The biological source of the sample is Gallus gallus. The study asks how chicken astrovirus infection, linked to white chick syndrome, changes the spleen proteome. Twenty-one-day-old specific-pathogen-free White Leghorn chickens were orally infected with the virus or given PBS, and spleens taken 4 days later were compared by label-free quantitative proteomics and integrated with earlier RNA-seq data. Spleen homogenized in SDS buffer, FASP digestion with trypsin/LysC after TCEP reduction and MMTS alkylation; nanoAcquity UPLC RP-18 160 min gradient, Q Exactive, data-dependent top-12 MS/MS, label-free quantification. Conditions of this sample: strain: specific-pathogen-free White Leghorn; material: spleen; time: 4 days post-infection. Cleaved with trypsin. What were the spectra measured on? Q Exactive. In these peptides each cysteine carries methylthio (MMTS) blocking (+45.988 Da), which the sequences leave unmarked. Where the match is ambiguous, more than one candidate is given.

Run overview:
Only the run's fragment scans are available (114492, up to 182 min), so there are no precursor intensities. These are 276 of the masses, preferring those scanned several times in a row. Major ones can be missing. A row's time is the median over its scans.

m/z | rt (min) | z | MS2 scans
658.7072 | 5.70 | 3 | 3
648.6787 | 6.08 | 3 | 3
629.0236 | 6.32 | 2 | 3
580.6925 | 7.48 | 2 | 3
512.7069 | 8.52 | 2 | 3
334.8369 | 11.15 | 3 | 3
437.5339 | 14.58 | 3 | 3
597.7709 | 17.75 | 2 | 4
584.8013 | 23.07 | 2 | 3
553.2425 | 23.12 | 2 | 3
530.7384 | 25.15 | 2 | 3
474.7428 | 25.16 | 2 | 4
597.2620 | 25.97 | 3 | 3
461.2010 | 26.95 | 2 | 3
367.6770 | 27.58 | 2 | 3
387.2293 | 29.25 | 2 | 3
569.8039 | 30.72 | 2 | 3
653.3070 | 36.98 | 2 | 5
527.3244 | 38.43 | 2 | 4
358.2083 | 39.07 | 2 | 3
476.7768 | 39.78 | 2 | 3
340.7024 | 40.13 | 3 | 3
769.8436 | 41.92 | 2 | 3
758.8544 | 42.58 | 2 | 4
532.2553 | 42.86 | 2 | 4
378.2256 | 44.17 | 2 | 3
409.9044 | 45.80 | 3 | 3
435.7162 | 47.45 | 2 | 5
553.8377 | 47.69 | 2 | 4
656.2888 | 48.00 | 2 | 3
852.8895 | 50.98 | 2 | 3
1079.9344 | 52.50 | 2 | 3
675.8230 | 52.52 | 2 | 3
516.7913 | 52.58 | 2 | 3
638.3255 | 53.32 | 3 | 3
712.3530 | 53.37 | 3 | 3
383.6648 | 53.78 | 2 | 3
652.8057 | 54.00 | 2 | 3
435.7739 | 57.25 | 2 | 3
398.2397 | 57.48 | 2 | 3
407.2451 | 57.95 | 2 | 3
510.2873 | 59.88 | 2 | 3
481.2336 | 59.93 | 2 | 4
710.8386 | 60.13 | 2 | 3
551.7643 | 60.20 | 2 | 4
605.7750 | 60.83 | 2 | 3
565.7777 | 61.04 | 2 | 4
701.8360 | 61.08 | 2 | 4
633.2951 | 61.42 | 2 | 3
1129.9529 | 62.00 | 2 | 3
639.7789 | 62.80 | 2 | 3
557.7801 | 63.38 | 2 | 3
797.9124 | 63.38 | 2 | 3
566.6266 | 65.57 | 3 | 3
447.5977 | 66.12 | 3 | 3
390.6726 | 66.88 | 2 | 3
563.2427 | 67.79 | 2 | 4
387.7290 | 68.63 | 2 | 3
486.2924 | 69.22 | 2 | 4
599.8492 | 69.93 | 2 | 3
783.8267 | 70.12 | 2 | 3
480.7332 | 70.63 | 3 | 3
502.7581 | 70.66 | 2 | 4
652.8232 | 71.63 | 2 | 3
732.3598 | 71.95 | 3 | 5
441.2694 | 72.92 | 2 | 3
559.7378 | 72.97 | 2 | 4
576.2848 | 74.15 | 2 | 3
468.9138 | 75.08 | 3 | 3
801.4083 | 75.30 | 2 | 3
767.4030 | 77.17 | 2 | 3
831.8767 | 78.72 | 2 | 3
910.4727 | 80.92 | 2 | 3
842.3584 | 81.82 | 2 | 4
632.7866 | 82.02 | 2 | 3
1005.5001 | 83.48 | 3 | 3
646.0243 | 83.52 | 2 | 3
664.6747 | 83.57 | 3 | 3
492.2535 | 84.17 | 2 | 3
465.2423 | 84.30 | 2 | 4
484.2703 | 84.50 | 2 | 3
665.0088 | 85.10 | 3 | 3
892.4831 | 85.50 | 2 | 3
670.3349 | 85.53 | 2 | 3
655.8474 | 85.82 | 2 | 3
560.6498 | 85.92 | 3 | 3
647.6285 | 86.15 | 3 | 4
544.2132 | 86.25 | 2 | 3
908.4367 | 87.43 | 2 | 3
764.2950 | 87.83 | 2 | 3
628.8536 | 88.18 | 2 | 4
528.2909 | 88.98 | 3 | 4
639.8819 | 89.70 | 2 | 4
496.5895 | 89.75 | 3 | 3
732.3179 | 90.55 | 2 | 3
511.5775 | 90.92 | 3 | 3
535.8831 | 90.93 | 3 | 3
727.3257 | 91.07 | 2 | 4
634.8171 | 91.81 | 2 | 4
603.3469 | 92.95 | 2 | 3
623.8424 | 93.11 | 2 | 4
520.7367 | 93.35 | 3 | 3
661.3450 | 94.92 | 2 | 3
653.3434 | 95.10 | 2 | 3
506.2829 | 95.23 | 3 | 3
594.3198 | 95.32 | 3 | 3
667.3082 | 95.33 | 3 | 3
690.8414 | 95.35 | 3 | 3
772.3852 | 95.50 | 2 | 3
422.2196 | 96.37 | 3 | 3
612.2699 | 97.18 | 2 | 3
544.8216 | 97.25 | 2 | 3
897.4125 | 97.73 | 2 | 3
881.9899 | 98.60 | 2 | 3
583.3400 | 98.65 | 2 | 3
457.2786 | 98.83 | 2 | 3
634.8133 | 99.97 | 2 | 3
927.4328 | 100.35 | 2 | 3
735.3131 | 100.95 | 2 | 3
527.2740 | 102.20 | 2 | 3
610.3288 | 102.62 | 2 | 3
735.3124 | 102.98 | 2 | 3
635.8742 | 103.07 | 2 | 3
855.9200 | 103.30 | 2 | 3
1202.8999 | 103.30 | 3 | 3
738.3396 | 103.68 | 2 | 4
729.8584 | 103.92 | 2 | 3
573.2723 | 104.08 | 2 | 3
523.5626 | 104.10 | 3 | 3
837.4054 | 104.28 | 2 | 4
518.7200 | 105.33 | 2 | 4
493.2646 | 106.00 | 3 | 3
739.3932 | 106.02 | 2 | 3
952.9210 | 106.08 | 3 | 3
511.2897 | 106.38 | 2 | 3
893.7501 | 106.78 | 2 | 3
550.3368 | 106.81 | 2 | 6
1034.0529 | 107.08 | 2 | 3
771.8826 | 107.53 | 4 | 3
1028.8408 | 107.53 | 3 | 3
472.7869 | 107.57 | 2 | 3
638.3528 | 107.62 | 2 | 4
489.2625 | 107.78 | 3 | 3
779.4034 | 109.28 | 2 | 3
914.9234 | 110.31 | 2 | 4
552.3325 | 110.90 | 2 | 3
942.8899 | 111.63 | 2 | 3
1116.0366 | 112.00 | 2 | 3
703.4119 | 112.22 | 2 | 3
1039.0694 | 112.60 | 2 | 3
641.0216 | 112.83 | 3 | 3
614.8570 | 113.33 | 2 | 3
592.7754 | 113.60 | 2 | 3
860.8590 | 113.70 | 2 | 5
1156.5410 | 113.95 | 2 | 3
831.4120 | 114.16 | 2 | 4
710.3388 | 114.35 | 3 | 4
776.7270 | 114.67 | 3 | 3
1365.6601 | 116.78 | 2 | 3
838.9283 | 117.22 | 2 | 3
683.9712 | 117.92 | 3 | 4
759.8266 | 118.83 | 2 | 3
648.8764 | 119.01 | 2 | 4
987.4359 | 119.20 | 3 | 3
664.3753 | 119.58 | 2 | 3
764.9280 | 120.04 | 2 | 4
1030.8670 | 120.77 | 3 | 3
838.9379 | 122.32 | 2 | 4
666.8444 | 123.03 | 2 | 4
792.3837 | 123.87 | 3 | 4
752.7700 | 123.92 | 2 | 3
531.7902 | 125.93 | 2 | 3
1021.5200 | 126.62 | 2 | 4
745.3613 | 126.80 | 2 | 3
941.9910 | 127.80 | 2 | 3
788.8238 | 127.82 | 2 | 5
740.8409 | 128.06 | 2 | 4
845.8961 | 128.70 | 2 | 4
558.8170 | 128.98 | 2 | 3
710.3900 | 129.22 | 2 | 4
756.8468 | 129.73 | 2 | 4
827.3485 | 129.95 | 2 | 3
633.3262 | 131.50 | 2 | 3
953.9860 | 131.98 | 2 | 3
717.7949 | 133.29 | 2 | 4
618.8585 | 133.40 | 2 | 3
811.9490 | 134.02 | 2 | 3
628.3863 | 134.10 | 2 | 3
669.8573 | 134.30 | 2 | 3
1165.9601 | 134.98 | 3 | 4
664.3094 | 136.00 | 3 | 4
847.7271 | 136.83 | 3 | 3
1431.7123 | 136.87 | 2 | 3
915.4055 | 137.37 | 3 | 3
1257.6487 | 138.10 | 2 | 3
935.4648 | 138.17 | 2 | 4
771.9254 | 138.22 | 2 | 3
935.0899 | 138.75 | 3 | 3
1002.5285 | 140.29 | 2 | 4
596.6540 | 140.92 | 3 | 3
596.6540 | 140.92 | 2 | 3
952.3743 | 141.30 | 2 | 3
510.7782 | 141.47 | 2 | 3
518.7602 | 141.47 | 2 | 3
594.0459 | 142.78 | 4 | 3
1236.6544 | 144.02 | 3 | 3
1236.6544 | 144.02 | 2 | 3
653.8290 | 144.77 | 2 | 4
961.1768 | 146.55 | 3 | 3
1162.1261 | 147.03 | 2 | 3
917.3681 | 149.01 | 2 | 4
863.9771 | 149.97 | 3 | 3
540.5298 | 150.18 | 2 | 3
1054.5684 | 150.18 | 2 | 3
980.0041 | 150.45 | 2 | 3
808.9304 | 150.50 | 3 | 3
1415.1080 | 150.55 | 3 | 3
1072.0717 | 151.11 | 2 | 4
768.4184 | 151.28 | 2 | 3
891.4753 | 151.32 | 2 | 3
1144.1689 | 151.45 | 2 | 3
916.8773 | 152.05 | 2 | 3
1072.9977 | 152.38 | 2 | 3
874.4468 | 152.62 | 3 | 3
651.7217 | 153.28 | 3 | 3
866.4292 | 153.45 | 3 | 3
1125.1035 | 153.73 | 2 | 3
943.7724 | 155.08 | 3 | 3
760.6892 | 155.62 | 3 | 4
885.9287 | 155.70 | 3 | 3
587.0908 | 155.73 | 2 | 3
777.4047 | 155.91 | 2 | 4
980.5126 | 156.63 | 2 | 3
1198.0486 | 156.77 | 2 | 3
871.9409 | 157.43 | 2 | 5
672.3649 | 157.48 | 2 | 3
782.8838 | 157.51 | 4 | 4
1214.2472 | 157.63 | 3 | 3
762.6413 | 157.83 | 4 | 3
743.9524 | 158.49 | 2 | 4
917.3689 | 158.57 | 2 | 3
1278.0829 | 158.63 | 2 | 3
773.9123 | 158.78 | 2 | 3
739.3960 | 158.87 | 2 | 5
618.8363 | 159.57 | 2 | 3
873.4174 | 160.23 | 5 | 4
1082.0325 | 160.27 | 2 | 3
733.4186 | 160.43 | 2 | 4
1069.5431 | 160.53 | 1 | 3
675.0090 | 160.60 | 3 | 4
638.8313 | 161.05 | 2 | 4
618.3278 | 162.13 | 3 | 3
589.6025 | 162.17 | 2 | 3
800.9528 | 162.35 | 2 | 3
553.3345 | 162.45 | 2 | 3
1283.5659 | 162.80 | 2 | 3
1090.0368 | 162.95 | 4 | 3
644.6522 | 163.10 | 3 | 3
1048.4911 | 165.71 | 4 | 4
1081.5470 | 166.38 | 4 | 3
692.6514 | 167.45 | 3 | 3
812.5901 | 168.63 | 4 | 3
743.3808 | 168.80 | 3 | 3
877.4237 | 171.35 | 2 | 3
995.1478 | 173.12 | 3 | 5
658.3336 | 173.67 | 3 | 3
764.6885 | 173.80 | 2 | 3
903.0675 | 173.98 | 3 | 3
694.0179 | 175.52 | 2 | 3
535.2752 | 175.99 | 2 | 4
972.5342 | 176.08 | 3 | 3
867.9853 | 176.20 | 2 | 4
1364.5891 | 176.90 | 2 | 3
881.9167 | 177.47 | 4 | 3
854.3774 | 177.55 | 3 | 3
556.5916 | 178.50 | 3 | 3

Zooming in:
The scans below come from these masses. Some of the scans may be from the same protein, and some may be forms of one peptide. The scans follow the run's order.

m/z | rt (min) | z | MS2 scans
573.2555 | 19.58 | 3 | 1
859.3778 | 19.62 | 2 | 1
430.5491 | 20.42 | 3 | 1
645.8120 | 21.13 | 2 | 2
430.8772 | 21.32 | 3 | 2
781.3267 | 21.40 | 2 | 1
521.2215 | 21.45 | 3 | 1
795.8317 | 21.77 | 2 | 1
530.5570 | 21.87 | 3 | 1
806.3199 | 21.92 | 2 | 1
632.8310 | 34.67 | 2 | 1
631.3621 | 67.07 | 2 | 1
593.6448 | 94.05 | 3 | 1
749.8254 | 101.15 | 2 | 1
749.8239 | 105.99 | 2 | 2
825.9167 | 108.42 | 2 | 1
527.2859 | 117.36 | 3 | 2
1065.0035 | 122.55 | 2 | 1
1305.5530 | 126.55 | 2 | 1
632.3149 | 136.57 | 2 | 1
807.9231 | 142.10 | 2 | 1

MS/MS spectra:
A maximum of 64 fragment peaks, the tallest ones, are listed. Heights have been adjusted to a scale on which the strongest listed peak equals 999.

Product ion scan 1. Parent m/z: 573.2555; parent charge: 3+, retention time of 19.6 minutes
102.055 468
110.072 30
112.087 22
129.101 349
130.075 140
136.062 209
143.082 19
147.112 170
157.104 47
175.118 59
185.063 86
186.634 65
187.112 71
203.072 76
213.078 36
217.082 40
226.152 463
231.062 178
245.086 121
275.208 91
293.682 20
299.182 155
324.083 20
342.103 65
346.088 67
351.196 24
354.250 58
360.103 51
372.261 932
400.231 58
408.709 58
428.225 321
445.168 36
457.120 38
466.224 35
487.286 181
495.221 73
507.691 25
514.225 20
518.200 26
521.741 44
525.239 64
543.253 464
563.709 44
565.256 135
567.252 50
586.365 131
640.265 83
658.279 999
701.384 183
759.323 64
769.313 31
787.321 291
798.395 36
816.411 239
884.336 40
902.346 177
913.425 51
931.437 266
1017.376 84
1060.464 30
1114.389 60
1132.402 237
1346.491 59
Fragment assignments: 102.055 (E immonium) | 112.087 (R-17 immonium) | 129.101 (y1-18) | 143.082 (int AA) | 147.112 (y1) | 186.634 (y3^2+) | 231.062 (int DD) | 275.208 (y2) | 293.682 (y5^2+) | 299.182 (b3) | 346.088 (int DDD) | 351.196 (y6^2+) | 354.250 (y3-18) | 360.103 (int EDD) | 372.261 (y3) | 400.231 (a4) | 408.709 (y7^2+) | 428.225 (b4) | 466.224 (y8^2+) | 487.286 (y4) | 521.741 (y9-18^2+) | 525.239 (b5-18) | 543.253 (b5) | 567.252 (precursor-18^3+) | 640.265 (b6-18) | 658.279 (b6) | 701.384 (y6) | 759.323 (a7) | 769.313 (b7-18) | 787.321 (b7) | 798.395 (y7-18) | 816.411 (y7) | 884.336 (b8-18) | 902.346 (b8) | 913.425 (y8-18) | 931.437 (y8) | 1017.376 (b9) | 1114.389 (b10-18) | 1132.402 (b10) | 1346.491 (b12)
Candidates:
1. RAAEDDEDDDVDPKK	99%
From: Prothymosin alpha (PTMA, A0A1D5PPP9)

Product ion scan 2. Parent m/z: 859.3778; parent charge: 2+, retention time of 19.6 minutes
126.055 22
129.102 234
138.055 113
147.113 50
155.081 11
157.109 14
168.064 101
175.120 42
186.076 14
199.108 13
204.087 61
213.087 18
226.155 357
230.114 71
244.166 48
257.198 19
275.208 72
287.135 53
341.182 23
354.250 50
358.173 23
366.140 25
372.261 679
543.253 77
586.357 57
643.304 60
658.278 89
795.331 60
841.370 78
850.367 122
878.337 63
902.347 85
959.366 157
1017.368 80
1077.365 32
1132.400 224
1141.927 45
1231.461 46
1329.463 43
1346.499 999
The same neutral mass as scan 1, at another charge and at about the same time. Recurring here: scan 1's b6, b8, b9, b10, b12, y1, y2 and y3.
Fragment assignments: 129.102 (y1-18) | 147.113 (y1) | 213.087 (int DP) | 226.155 (int PK) | 257.198 (y2-18) | 275.208 (y2) | 341.182 (int DPK) | 354.250 (y3-18) | 372.261 (y3) | 543.253 (b5) | 586.357 (y5) | 658.278 (b6) | 850.367 (precursor-18^2+) | 902.347 (b8) | 1017.368 (b9) | 1132.400 (b10) | 1231.461 (b11) | 1329.463 (b12-17) | 1346.499 (b12)
Candidates:
1. RAAEDDEDDDVDPKK	99%
From: Prothymosin alpha (PTMA, A0A1D5PPP9)

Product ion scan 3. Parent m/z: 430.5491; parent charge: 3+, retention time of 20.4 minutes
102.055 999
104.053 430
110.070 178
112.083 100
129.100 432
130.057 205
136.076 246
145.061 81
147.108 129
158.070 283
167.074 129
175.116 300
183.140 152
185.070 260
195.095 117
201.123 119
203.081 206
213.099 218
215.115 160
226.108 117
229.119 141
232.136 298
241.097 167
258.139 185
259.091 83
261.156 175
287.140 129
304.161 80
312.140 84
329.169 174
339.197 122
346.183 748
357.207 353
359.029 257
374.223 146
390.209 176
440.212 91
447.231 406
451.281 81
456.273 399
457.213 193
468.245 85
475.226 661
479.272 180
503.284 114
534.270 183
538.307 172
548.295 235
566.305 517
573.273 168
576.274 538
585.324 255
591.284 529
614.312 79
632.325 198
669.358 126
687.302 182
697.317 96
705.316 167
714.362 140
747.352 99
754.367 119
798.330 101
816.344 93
Fragment assignments: 102.055 (E immonium) | 175.116 (y1) | 215.115 (y2-17) | 232.136 (y2) | 339.197 (b3-18) | 346.183 (y3) | 357.207 (b3) | 456.273 (b4) | 457.213 (y4-18) | 475.226 (y4) | 576.274 (y5) | 585.324 (b5) | 687.302 (y6-18) | 705.316 (y6) | 714.362 (b6) | 816.344 (y7-18)
Candidates:
1. KEVVEETENGR	99%
From: Prothymosin alpha (PTMA, A0A1D5PPP9)

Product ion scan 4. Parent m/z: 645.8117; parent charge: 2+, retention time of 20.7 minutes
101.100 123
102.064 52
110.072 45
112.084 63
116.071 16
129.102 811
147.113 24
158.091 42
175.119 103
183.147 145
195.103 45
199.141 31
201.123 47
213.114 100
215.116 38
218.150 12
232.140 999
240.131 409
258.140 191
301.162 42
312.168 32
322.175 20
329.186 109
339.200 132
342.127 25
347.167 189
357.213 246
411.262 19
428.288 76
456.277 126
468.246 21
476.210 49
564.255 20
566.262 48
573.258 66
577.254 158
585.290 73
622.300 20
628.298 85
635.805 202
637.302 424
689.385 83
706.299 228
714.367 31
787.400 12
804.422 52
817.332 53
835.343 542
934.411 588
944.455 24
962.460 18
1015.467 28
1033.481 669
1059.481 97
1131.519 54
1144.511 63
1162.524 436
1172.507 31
Against scan 3, the neutral mass is about 0.98 Da heavier. The peaks in common include that scan's b3, b4, b6, y1 and y2. Shifted by that mass: that scan's y3 to 347.167, y4 to 476.210, y5 to 577.254, y6 to 706.299.
Fragment assignments: 158.091 (y1-17) | 175.119 (y1) | 215.116 (y2-17) | 232.140 (y2) | 240.131 (b2-18) | 339.200 (b3-18) | 347.167 (y3) | 357.213 (b3) | 428.288 (a4) | 456.277 (b4) | 476.210 (y4) | 577.254 (y5) | 637.302 (precursor-17^2+) | 706.299 (y6) | 714.367 (b6) | 817.332 (y7-18) | 835.343 (y7) | 934.411 (y8) | 944.455 (b8) | 1015.467 (y9-18) | 1033.481 (y9) | 1059.481 (b9) | 1144.511 (y10-18) | 1162.524 (y10)
Candidates:
1. KEVVEETEN(deam)GR	99%
From: Prothymosin alpha (PTMA, A0A1D5PPP9)

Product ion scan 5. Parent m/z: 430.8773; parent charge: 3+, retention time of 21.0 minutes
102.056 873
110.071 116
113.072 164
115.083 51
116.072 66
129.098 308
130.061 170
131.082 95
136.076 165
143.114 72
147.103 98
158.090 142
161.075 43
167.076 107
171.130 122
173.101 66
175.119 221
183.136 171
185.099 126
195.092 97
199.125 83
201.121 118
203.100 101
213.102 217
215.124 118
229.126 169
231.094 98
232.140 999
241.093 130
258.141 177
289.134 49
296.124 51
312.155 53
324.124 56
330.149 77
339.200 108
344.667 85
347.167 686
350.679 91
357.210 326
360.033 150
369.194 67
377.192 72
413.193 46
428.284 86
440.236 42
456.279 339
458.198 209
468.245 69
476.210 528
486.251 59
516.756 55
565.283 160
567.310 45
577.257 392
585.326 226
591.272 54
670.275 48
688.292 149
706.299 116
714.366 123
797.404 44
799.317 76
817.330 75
The same neutral mass as scan 4, at another charge and at about the same time. Recurring here: scan 4's b4, b6, y1, y2, y3, y4, y5 and y6.
Fragment assignments: 102.056 (E immonium) | 158.090 (y1-17) | 175.119 (y1) | 232.140 (y2) | 258.141 (b2) | 289.134 (y5^2+) | 339.200 (b3-18) | 347.167 (y3) | 357.210 (b3) | 428.284 (a4) | 456.279 (b4) | 458.198 (y4-18) | 476.210 (y4) | 567.310 (b5-18) | 577.257 (y5) | 585.326 (b5) | 688.292 (y6-18) | 706.299 (y6) | 714.366 (b6) | 797.404 (b7-18) | 817.330 (y7-18)
Candidates:
1. KEVVEETEN(deam)GR	99%
From: Prothymosin alpha (PTMA, A0A1D5PPP9)

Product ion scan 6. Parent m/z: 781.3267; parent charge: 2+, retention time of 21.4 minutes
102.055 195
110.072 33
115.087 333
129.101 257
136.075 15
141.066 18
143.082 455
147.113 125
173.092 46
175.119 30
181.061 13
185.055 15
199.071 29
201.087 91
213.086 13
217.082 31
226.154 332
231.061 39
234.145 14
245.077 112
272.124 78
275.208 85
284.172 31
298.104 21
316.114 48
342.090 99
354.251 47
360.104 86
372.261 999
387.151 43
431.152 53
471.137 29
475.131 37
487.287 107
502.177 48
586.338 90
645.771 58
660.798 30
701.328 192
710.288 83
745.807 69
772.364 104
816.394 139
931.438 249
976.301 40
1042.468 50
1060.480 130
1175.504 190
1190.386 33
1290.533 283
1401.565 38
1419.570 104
Relative to scan 2, the neutral mass is about 156.10 Da lighter. The peaks in common include that scan's y1, y2 and y3. Shifted by that mass: scan 2's b5 to 387.151 (b4 here), b6 to 502.177 (b5 here), b10 to 976.301 (b9 here), b12 to 1190.386 (b11 here).
Fragment assignments: 102.055 (E immonium) | 115.087 (a2) | 129.101 (y1-18) | 143.082 (b2) | 147.113 (y1) | 173.092 (int AE-28) | 201.087 (int AE) | 213.086 (int DP) | 217.082 (int ED-28) | 226.154 (int PK) | 231.061 (int DD) | 245.077 (int ED) | 272.124 (b3) | 275.208 (y2) | 298.104 (int AED-18) | 316.114 (int AED) | 354.251 (y3-18) | 360.104 (int EDD) | 372.261 (y3) | 387.151 (b4) | 475.131 (int DDED) | 487.287 (y4) | 502.177 (b5) | 645.771 (y11^2+) | 710.288 (y12^2+) | 745.807 (y13^2+) | 931.438 (y8) | 976.301 (b9) | 1042.468 (y9-18) | 1060.480 (y9) | 1175.504 (y10) | 1190.386 (b11) | 1290.533 (y11) | 1401.565 (y12-18) | 1419.570 (y12)
Candidates:
1. AAEDDEDDDVDPKK	99%
From: Prothymosin alpha (PTMA, A0A1D5PPP9)

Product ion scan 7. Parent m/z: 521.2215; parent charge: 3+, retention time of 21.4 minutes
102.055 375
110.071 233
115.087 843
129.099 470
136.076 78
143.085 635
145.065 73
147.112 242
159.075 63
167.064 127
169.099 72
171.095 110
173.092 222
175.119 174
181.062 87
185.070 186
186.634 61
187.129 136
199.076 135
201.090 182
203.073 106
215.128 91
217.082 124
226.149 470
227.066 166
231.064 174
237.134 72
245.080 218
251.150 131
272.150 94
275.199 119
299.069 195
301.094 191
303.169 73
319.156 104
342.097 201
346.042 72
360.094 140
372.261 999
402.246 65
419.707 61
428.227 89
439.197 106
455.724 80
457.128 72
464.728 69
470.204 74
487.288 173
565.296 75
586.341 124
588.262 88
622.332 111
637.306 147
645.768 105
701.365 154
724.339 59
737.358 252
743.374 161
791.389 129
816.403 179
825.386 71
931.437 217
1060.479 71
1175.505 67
Same neutral mass as scan 6, in a different charge state and at about the same time. Shared peaks include scan 6's y1, y3, y4, y8, y9, y10 and y11^2+.
Fragment assignments: 102.055 (E immonium) | 115.087 (a2) | 147.112 (y1) | 186.634 (y3^2+) | 372.261 (y3) | 487.288 (y4) | 588.262 (y10^2+) | 645.768 (y11^2+) | 816.403 (y7) | 931.437 (y8) | 1060.479 (y9) | 1175.505 (y10)
Candidates:
1. AAEDDEDDDVDPKK	99%
From: Prothymosin alpha (PTMA, A0A1D5PPP9)

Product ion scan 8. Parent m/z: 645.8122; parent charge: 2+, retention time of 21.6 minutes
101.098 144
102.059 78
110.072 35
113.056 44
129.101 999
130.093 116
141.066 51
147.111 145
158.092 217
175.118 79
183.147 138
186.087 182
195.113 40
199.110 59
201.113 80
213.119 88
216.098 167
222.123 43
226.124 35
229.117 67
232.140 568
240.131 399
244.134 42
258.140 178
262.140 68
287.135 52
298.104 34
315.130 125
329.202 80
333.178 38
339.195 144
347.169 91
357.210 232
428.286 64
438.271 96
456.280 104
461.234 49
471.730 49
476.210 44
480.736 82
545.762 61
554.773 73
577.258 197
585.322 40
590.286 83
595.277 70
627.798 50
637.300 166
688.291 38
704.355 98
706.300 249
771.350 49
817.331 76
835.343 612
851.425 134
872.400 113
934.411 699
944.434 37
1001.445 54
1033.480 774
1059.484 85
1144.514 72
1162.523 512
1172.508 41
Same neutral mass as scan 5, at another charge. The peaks in common include scan 5's b4, b5, y1, y2, y3, y4, y5 and y6.
Fragment assignments: 158.092 (y1-17) | 175.118 (y1) | 229.117 (int EV) | 232.140 (y2) | 240.131 (b2-18) | 347.169 (y3) | 357.210 (b3) | 428.286 (a4) | 438.271 (b4-18) | 456.280 (b4) | 476.210 (y4) | 577.258 (y5) | 585.322 (b5) | 637.300 (precursor-17^2+) | 688.291 (y6-18) | 706.300 (y6) | 817.331 (y7-18) | 835.343 (y7) | 934.411 (y8) | 1033.480 (y9) | 1059.484 (b9) | 1144.514 (y10-18) | 1162.523 (y10)
Candidates:
1. KEVVEETEN(deam)GR	99%
From: Prothymosin alpha (PTMA, A0A1D5PPP9)

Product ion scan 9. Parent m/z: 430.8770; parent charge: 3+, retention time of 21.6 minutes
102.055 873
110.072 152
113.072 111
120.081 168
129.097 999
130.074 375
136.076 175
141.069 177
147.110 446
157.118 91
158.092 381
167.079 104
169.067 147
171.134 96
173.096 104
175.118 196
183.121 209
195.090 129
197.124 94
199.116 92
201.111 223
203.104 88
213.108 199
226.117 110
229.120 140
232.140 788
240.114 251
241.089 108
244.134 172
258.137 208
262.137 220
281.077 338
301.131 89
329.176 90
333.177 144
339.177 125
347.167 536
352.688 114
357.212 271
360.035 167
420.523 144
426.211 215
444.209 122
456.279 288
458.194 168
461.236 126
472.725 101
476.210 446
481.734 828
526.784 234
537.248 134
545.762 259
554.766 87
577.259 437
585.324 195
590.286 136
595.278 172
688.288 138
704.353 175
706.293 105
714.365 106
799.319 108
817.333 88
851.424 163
The same neutral mass as scan 4, in a different charge state. The peaks in common include that scan's b4, b6, y1, y2, y3, y4, y5 and y6.
Fragment assignments: 102.055 (E immonium) | 158.092 (y1-17) | 175.118 (y1) | 232.140 (y2) | 347.167 (y3) | 357.212 (b3) | 456.279 (b4) | 458.194 (y4-18) | 472.725 (b8^2+) | 476.210 (y4) | 577.259 (y5) | 585.324 (b5) | 688.288 (y6-18) | 706.293 (y6) | 714.365 (b6) | 817.333 (y7-18)
Candidates:
1. KEVVEETEN(deam)GR	99%
From: Prothymosin alpha (PTMA, A0A1D5PPP9)

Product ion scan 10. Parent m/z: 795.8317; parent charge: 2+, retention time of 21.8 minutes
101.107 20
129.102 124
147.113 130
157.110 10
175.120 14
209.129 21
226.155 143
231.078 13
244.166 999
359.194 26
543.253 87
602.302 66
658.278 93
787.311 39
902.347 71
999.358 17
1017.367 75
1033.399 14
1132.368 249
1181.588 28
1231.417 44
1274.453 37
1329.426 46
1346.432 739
Fragment assignments: 101.107 (K immonium) | 129.102 (y1-18) | 147.113 (y1) | 226.155 (y2-18) | 244.166 (y2) | 359.194 (y3) | 543.253 (b5) | 658.278 (b6) | 902.347 (b8) | 999.358 (b9-18) | 1017.367 (b9) | 1274.453 (y11-17)
Candidates:
1. RAAEDDEDDDVDPK isolated at M+1	99%
From: Prothymosin alpha (PTMA, A0A1D5PPP9)

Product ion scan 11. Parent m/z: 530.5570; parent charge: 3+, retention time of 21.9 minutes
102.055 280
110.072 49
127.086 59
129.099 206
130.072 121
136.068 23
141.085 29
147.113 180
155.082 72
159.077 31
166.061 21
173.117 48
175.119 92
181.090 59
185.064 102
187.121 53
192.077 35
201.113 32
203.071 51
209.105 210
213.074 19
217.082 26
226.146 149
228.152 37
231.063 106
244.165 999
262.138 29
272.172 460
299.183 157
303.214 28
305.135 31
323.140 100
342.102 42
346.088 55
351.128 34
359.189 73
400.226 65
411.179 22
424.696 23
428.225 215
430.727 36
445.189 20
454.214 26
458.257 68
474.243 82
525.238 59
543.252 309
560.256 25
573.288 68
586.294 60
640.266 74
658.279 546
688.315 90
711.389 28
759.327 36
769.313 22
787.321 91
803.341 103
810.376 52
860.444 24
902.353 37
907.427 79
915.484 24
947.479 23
Compared with scan 2, the neutral mass is about 128.09 Da lighter. Shared peaks include that scan's b5, b6, b8 and y1. Shifted by that mass: that scan's y3 to 244.165 (y2 here), y5 to 458.257 (y4 here).
Fragment assignments: 102.055 (E immonium) | 147.113 (y1) | 231.063 (int DD) | 244.165 (y2) | 299.183 (b3) | 346.088 (int DDD) | 359.189 (y3) | 428.225 (b4) | 458.257 (y4) | 525.238 (b5-18) | 543.252 (b5) | 573.288 (y5) | 640.266 (b6-18) | 658.279 (b6) | 688.315 (y6) | 759.327 (a7) | 769.313 (b7-18) | 787.321 (b7) | 803.341 (y7) | 902.353 (b8)
Candidates:
1. RAAEDDEDDDVDPK	99%
From: Prothymosin alpha (PTMA, A0A1D5PPP9)

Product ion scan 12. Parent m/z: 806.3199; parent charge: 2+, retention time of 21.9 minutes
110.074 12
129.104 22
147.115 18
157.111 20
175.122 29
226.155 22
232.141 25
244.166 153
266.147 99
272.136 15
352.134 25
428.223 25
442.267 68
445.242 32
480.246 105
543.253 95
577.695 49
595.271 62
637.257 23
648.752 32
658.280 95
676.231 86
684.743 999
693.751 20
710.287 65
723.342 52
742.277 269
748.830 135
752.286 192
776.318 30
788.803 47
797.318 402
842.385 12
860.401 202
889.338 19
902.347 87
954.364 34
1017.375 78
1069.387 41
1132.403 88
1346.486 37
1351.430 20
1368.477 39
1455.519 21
Relative to scan 11, this peptide measures about 21.98 Da heavier. Recurring here: scan 11's b4, b5, b6, b8, y1 and y2. Shifted by that mass: scan 11's y5 to 595.271.
Fragment assignments: 147.115 (y1) | 226.155 (y2-18) | 244.166 (y2) | 428.223 (b4) | 480.246 (y4) | 543.253 (b5) | 595.271 (y5) | 658.280 (b6) | 676.231 (b12-17^2+) | 684.743 (b12^2+) | 797.318 (precursor-18^2+) | 902.347 (b8) | 954.364 (y8) | 1017.375 (b9) | 1069.387 (y9) | 1132.403 (b10) | 1368.477 (b12)
Candidates:
1. RAAEDDEDDDVDPK + a sodium ion in place of a proton (+21.982 Da) (site open)	90%
From: Prothymosin alpha (PTMA, A0A1D5PPP9)

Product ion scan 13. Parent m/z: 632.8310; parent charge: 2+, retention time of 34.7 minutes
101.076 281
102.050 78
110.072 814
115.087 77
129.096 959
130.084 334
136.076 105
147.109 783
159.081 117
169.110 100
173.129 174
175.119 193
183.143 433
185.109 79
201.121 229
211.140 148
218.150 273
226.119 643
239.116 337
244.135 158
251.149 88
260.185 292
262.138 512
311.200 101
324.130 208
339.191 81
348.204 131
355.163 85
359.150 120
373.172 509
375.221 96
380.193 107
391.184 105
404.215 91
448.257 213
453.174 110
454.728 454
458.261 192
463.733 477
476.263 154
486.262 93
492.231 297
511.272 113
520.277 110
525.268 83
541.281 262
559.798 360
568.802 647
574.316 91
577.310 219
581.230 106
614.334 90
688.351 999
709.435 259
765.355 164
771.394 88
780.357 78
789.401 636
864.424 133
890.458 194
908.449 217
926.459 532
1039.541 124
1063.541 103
Fragment assignments: 110.072 (H immonium) | 226.119 (b3) | 239.116 (int HT) | 251.149 (int LH) | 262.138 (y2) | 348.204 (int PLH) | 373.172 (y3-18) | 391.184 (y3) | 454.728 (y8-18^2+) | 463.733 (y8^2+) | 476.263 (b5) | 492.231 (y4) | 511.272 (y9-18^2+) | 520.277 (y9^2+) | 559.798 (y10-18^2+) | 568.802 (y10^2+) | 577.310 (b6) | 688.351 (y6) | 771.394 (y7-18) | 789.401 (y7) | 908.449 (y8-18) | 926.459 (y8) | 1039.541 (y9)
Candidates:
1. GAPLHTPVTEDK	99%
From: Electron transfer flavoprotein-ubiquinone oxidoreductase (ETFDH, A0A8V0Y3I7)

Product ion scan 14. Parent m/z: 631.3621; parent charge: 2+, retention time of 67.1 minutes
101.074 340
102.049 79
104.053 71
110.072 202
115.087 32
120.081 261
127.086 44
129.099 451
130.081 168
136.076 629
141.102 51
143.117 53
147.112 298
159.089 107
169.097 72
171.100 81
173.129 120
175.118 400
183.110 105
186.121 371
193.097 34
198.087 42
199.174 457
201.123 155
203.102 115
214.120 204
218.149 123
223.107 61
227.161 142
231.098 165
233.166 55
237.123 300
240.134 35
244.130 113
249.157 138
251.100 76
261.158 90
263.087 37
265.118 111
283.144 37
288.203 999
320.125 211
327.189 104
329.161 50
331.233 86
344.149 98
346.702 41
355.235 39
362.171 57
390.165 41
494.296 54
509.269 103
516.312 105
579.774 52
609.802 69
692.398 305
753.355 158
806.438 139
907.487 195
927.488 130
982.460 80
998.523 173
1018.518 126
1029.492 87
Fragment assignments: -
Candidates: no reliable match

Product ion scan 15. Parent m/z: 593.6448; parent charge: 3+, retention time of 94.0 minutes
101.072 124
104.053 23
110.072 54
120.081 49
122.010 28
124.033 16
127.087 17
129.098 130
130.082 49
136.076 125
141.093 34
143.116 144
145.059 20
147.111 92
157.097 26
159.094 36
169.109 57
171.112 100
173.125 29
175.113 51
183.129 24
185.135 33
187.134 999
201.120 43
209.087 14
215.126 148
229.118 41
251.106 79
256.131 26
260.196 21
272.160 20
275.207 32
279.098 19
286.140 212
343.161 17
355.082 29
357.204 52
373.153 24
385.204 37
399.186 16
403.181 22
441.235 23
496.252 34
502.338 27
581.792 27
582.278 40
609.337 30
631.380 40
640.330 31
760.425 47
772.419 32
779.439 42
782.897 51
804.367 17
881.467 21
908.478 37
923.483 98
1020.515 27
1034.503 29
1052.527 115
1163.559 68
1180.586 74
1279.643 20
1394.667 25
Fragment assignments: 101.072 (Q immonium) | 136.076 (Y immonium) | 147.111 (y1) | 272.160 (b3) | 275.207 (y2) | 286.140 (int GLD) | 343.161 (int DVQ) | 502.338 (y4) | 581.792 (y9-18^2+) | 582.278 (y9-17^2+) | 631.380 (y5) | 640.330 (y10^2+) | 760.425 (y6) | 782.897 (y13^2+) | 923.483 (y7) | 1034.503 (y8-18) | 1052.527 (y8) | 1163.559 (y9-17) | 1180.586 (y9) | 1279.643 (y10) | 1394.667 (y11)
Candidates:
1. TIGLDVQEYEENLKK	99%
From: Electron transfer flavoprotein-ubiquinone oxidoreductase (ETFDH, A0A8V0Y3I7)
Apparently also in the isolation window: DYEGLISAYR [z=2] - 279.098 (b2) | 496.252 (y4) | 609.337 (y5) | 779.439 (y7) | 908.478 (y8)

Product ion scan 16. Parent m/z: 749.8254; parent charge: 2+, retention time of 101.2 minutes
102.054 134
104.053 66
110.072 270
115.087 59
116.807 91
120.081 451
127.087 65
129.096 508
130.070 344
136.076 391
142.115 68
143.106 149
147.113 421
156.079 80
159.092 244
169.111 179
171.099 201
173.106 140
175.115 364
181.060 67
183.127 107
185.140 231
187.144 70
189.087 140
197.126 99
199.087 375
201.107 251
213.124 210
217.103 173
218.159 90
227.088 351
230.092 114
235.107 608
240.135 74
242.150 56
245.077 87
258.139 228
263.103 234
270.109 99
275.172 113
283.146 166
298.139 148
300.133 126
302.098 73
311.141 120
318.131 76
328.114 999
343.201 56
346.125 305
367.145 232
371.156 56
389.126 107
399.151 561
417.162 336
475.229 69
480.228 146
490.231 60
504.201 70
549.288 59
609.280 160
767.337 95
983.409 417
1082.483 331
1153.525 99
Fragment assignments: 102.054 (a1) | 147.113 (y1) | 245.077 (b2) | 318.131 (a3) | 328.114 (b3-18) | 346.125 (b3) | 367.145 (y3) | 399.151 (b4-18) | 417.162 (b4) | 480.228 (y4) | 609.280 (y5) | 767.337 (y7) | 983.409 (y9) | 1082.483 (y10) | 1153.525 (y11)
Candidates:
1. (ac)-SDTAVDTSAEICAK	99%
From: Prothymosin alpha (PTMA, A0A1D5PPP9)

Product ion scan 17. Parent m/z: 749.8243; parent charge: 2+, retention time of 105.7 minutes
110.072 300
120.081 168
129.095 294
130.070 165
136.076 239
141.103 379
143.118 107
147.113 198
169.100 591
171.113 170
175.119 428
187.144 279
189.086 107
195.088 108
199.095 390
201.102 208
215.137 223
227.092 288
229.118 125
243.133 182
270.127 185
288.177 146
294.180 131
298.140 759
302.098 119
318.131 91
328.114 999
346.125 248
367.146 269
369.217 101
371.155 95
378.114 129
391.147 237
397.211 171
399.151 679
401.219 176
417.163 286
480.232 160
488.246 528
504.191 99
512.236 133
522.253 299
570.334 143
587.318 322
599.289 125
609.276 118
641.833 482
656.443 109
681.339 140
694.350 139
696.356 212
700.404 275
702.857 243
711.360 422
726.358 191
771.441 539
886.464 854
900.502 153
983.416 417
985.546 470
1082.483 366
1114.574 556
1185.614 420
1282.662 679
Same precursor as scan 16, but 5 min later. Recurring here: scan 16's b3, b4, y1, y3, y4, y5, y9 and y10.
Fragment assignments: 147.113 (y1) | 318.131 (a3) | 328.114 (b3-18) | 346.125 (b3) | 367.146 (y3) | 399.151 (b4-18) | 417.163 (b4) | 480.232 (y4) | 609.276 (y5) | 983.416 (y9) | 1082.483 (y10)
Candidates:
1. (ac)-SDTAVDTSAEICAK	99%
From: Prothymosin alpha (PTMA, A0A1D5PPP9)

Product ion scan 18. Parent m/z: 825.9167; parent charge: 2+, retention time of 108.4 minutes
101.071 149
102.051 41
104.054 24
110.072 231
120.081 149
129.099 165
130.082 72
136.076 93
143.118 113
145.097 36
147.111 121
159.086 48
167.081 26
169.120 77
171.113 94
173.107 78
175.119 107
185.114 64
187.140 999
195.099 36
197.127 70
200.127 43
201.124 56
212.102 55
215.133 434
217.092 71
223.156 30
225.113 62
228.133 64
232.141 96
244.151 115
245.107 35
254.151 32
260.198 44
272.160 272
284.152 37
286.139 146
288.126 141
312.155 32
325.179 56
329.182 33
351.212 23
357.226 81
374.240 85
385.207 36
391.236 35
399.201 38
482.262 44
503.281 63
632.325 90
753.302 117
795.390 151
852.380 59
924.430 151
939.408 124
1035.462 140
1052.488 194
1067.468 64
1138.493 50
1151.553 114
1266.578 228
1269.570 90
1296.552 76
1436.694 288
Compared with scan 15, this peptide measures about 128.09 Da lighter. Shared peaks include that scan's b3 and y1. Moved by the same mass: scan 15's y4 to 374.240 (y3 here), y5 to 503.281 (y4 here), y6 to 632.325 (y5 here), y7 to 795.390 (y6 here), y8 to 924.430 (y7 here).
Fragment assignments: 101.071 (Q immonium) | 136.076 (Y immonium) | 147.111 (y1) | 197.127 (b2-18) | 254.151 (b3-18) | 260.198 (y2) | 272.160 (b3) | 286.139 (int GLD) | 374.240 (y3) | 385.207 (int GLDV) | 482.262 (b5-18) | 503.281 (y4) | 632.325 (y5) | 795.390 (y6) | 924.430 (y7) | 1035.462 (y8-17) | 1052.488 (y8) | 1151.553 (y9) | 1266.578 (y10) | 1436.694 (y12)
Candidates:
1. TIGLDVQEYEENLK	99%
From: Electron transfer flavoprotein-ubiquinone oxidoreductase (ETFDH, A0A8V0Y3I7)

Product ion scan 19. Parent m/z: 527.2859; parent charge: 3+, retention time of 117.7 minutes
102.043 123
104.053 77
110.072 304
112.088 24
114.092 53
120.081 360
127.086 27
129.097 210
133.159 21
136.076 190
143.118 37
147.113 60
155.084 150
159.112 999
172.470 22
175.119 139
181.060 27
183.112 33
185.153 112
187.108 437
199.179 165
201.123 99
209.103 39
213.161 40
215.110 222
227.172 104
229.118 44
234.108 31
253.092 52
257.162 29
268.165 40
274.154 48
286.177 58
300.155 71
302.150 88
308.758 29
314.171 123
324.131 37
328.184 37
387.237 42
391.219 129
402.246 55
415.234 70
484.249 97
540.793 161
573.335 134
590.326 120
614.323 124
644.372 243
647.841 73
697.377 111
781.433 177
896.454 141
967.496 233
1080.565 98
Fragment assignments: 110.072 (H immonium) | 112.088 (R-17 immonium) | 159.112 (a2) | 175.119 (y1) | 187.108 (b2) | 209.103 (int HA) | 213.161 (int VL) | 253.092 (int DH) | 257.162 (y2-17) | 268.165 (b3-18) | 286.177 (b3) | 300.155 (int LAD) | 314.171 (y6-17^2+) | 324.131 (int ADH) | 328.184 (int DVL) | 391.219 (y7^2+) | 484.249 (y9^2+) | 540.793 (y10^2+) | 573.335 (y5) | 590.326 (y11^2+) | 644.372 (y6) | 647.841 (y12^2+) | 697.377 (y13^2+) | 781.433 (y7) | 896.454 (y8) | 967.496 (y9) | 1080.565 (y10)
Candidates:
1. SVVDVLADHAGELVR	99%
From: Runt-related transcription factor (RUNX3, A0A1D5P8K0)

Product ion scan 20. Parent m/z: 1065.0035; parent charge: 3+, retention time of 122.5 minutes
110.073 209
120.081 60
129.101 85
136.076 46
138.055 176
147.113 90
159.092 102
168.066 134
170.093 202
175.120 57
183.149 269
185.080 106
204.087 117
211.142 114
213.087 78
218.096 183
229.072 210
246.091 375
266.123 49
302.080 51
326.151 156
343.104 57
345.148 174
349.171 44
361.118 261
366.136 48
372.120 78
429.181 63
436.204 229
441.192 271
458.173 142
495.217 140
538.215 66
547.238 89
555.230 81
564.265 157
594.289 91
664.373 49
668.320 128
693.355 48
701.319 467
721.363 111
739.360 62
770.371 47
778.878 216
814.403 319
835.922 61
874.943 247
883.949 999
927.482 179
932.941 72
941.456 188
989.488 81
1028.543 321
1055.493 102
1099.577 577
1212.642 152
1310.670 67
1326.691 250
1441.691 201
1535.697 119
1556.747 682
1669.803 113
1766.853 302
Fragment assignments: -
Candidates: no reliable match

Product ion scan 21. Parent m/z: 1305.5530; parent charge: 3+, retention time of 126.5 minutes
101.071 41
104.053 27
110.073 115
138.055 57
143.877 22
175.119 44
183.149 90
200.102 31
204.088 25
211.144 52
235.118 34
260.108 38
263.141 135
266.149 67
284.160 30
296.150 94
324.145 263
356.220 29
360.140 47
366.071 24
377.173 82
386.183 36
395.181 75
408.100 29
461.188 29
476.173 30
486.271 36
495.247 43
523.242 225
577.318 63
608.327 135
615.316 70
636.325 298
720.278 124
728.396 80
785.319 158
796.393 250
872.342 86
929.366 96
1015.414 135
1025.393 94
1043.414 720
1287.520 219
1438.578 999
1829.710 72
Fragment assignments: -
Candidates: no reliable match

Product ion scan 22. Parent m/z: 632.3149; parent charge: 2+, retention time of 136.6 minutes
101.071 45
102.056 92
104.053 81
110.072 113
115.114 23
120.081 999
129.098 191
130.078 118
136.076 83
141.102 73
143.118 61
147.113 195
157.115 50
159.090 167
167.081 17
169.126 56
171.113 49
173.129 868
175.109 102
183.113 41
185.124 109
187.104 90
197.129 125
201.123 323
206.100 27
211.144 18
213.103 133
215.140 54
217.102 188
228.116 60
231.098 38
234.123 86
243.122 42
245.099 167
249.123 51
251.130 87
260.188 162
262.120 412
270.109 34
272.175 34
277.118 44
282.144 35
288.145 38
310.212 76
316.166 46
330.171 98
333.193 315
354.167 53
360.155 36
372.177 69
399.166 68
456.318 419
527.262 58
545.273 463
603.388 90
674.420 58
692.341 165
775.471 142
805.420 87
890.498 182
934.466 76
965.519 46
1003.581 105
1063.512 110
Fragment assignments: 102.056 (E immonium) | 120.081 (F immonium) | 147.113 (y1) | 159.090 (W immonium) | 173.129 (a2) | 183.113 (b2-18) | 201.123 (b2) | 316.166 (y2-17) | 333.193 (y2) | 354.167 (int LEE-18) | 360.155 (int FPD) | 372.177 (int LEE) | 399.166 (int PDW) | 527.262 (y4-18) | 545.273 (y4) | 692.341 (y5) | 805.420 (y6) | 934.466 (y7) | 1063.512 (y8)
Candidates:
1. SLEELFPDWK	99%
From: Electron transfer flavoprotein-ubiquinone oxidoreductase (ETFDH, A0A8V0Y3I7)

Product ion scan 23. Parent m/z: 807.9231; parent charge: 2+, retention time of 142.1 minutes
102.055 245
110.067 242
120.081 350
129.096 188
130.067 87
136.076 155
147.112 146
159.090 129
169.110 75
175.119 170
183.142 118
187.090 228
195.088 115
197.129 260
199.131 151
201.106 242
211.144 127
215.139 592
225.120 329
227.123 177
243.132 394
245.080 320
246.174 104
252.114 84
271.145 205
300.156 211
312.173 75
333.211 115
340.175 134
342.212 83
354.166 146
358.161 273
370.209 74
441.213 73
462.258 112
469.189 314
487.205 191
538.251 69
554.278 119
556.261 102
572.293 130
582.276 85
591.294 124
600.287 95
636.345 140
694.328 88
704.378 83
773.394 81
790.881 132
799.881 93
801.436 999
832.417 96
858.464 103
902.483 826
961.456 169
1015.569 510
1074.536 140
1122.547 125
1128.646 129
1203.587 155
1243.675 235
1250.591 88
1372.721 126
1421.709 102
Fragment assignments: 102.055 (a1) | 147.112 (y1) | 211.144 (int PL) | 215.139 (a2) | 225.120 (b2-18) | 243.132 (b2) | 333.211 (y3) | 354.166 (b3-18) | 358.161 (int LED) | 462.258 (y4) | 469.189 (b4-18) | 487.205 (b4) | 556.261 (int PLEES) | 572.293 (a5) | 582.276 (b5-18) | 591.294 (y5) | 600.287 (b5) | 704.378 (y6) | 801.436 (y7) | 902.483 (y8) | 1015.569 (y9) | 1128.646 (y10) | 1243.675 (y11) | 1372.721 (y12)
Candidates:
1. ELEDLLTPLEESVK	90%
From: Nuclear pore glycoprotein p62 (NUP62, A0A8V0YVR8)

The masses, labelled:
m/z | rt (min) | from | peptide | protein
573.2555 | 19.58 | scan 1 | RAAEDDEDDDVDPKK | PTMA
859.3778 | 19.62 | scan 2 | RAAEDDEDDDVDPKK | PTMA
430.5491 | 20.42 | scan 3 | KEVVEETENGR | PTMA
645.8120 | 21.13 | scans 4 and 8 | KEVVEETEN(deam)GR | PTMA
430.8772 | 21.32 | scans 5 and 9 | KEVVEETEN(deam)GR | PTMA
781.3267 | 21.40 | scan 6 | AAEDDEDDDVDPKK | PTMA
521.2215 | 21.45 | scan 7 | AAEDDEDDDVDPKK | PTMA
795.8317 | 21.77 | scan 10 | RAAEDDEDDDVDPK isolated at M+1 | PTMA
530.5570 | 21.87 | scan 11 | RAAEDDEDDDVDPK | PTMA
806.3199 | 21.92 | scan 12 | RAAEDDEDDDVDPK with a sodium ion in place of a proton (+21.982 Da); the site is not settled | PTMA
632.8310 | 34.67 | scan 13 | GAPLHTPVTEDK | ETFDH
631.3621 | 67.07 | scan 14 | unassigned | -
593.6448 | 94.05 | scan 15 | TIGLDVQEYEENLKK | ETFDH
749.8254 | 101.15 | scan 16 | (ac)-SDTAVDTSAEICAK | PTMA
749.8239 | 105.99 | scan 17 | (ac)-SDTAVDTSAEICAK | PTMA
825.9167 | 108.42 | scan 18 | TIGLDVQEYEENLK | ETFDH
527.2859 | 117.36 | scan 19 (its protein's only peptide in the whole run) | SVVDVLADHAGELVR | RUNX3 (rests on one peptide)
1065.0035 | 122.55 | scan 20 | unassigned | -
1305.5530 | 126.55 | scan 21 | unassigned | -
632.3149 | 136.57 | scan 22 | SLEELFPDWK | ETFDH
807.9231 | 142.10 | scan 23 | ELEDLLTPLEESVK | NUP62

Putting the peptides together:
- Scans 1, 2, 3, 4, 5, 6, 7, 8, 9, 10, 11, 12, 16 and 17: 5 peptides of Prothymosin alpha (PTMA, A0A1D5PPP9). These scans cover residues 2-15, 21-31 and 89-103 of its 110 residues.
- Scans 13, 15, 18 and 22: 4 peptides of Electron transfer flavoprotein-ubiquinone oxidoreductase (ETFDH, A0A8V0Y3I7). These scans cover residues 168-177, 180-191 and 472-486 of its 662 residues.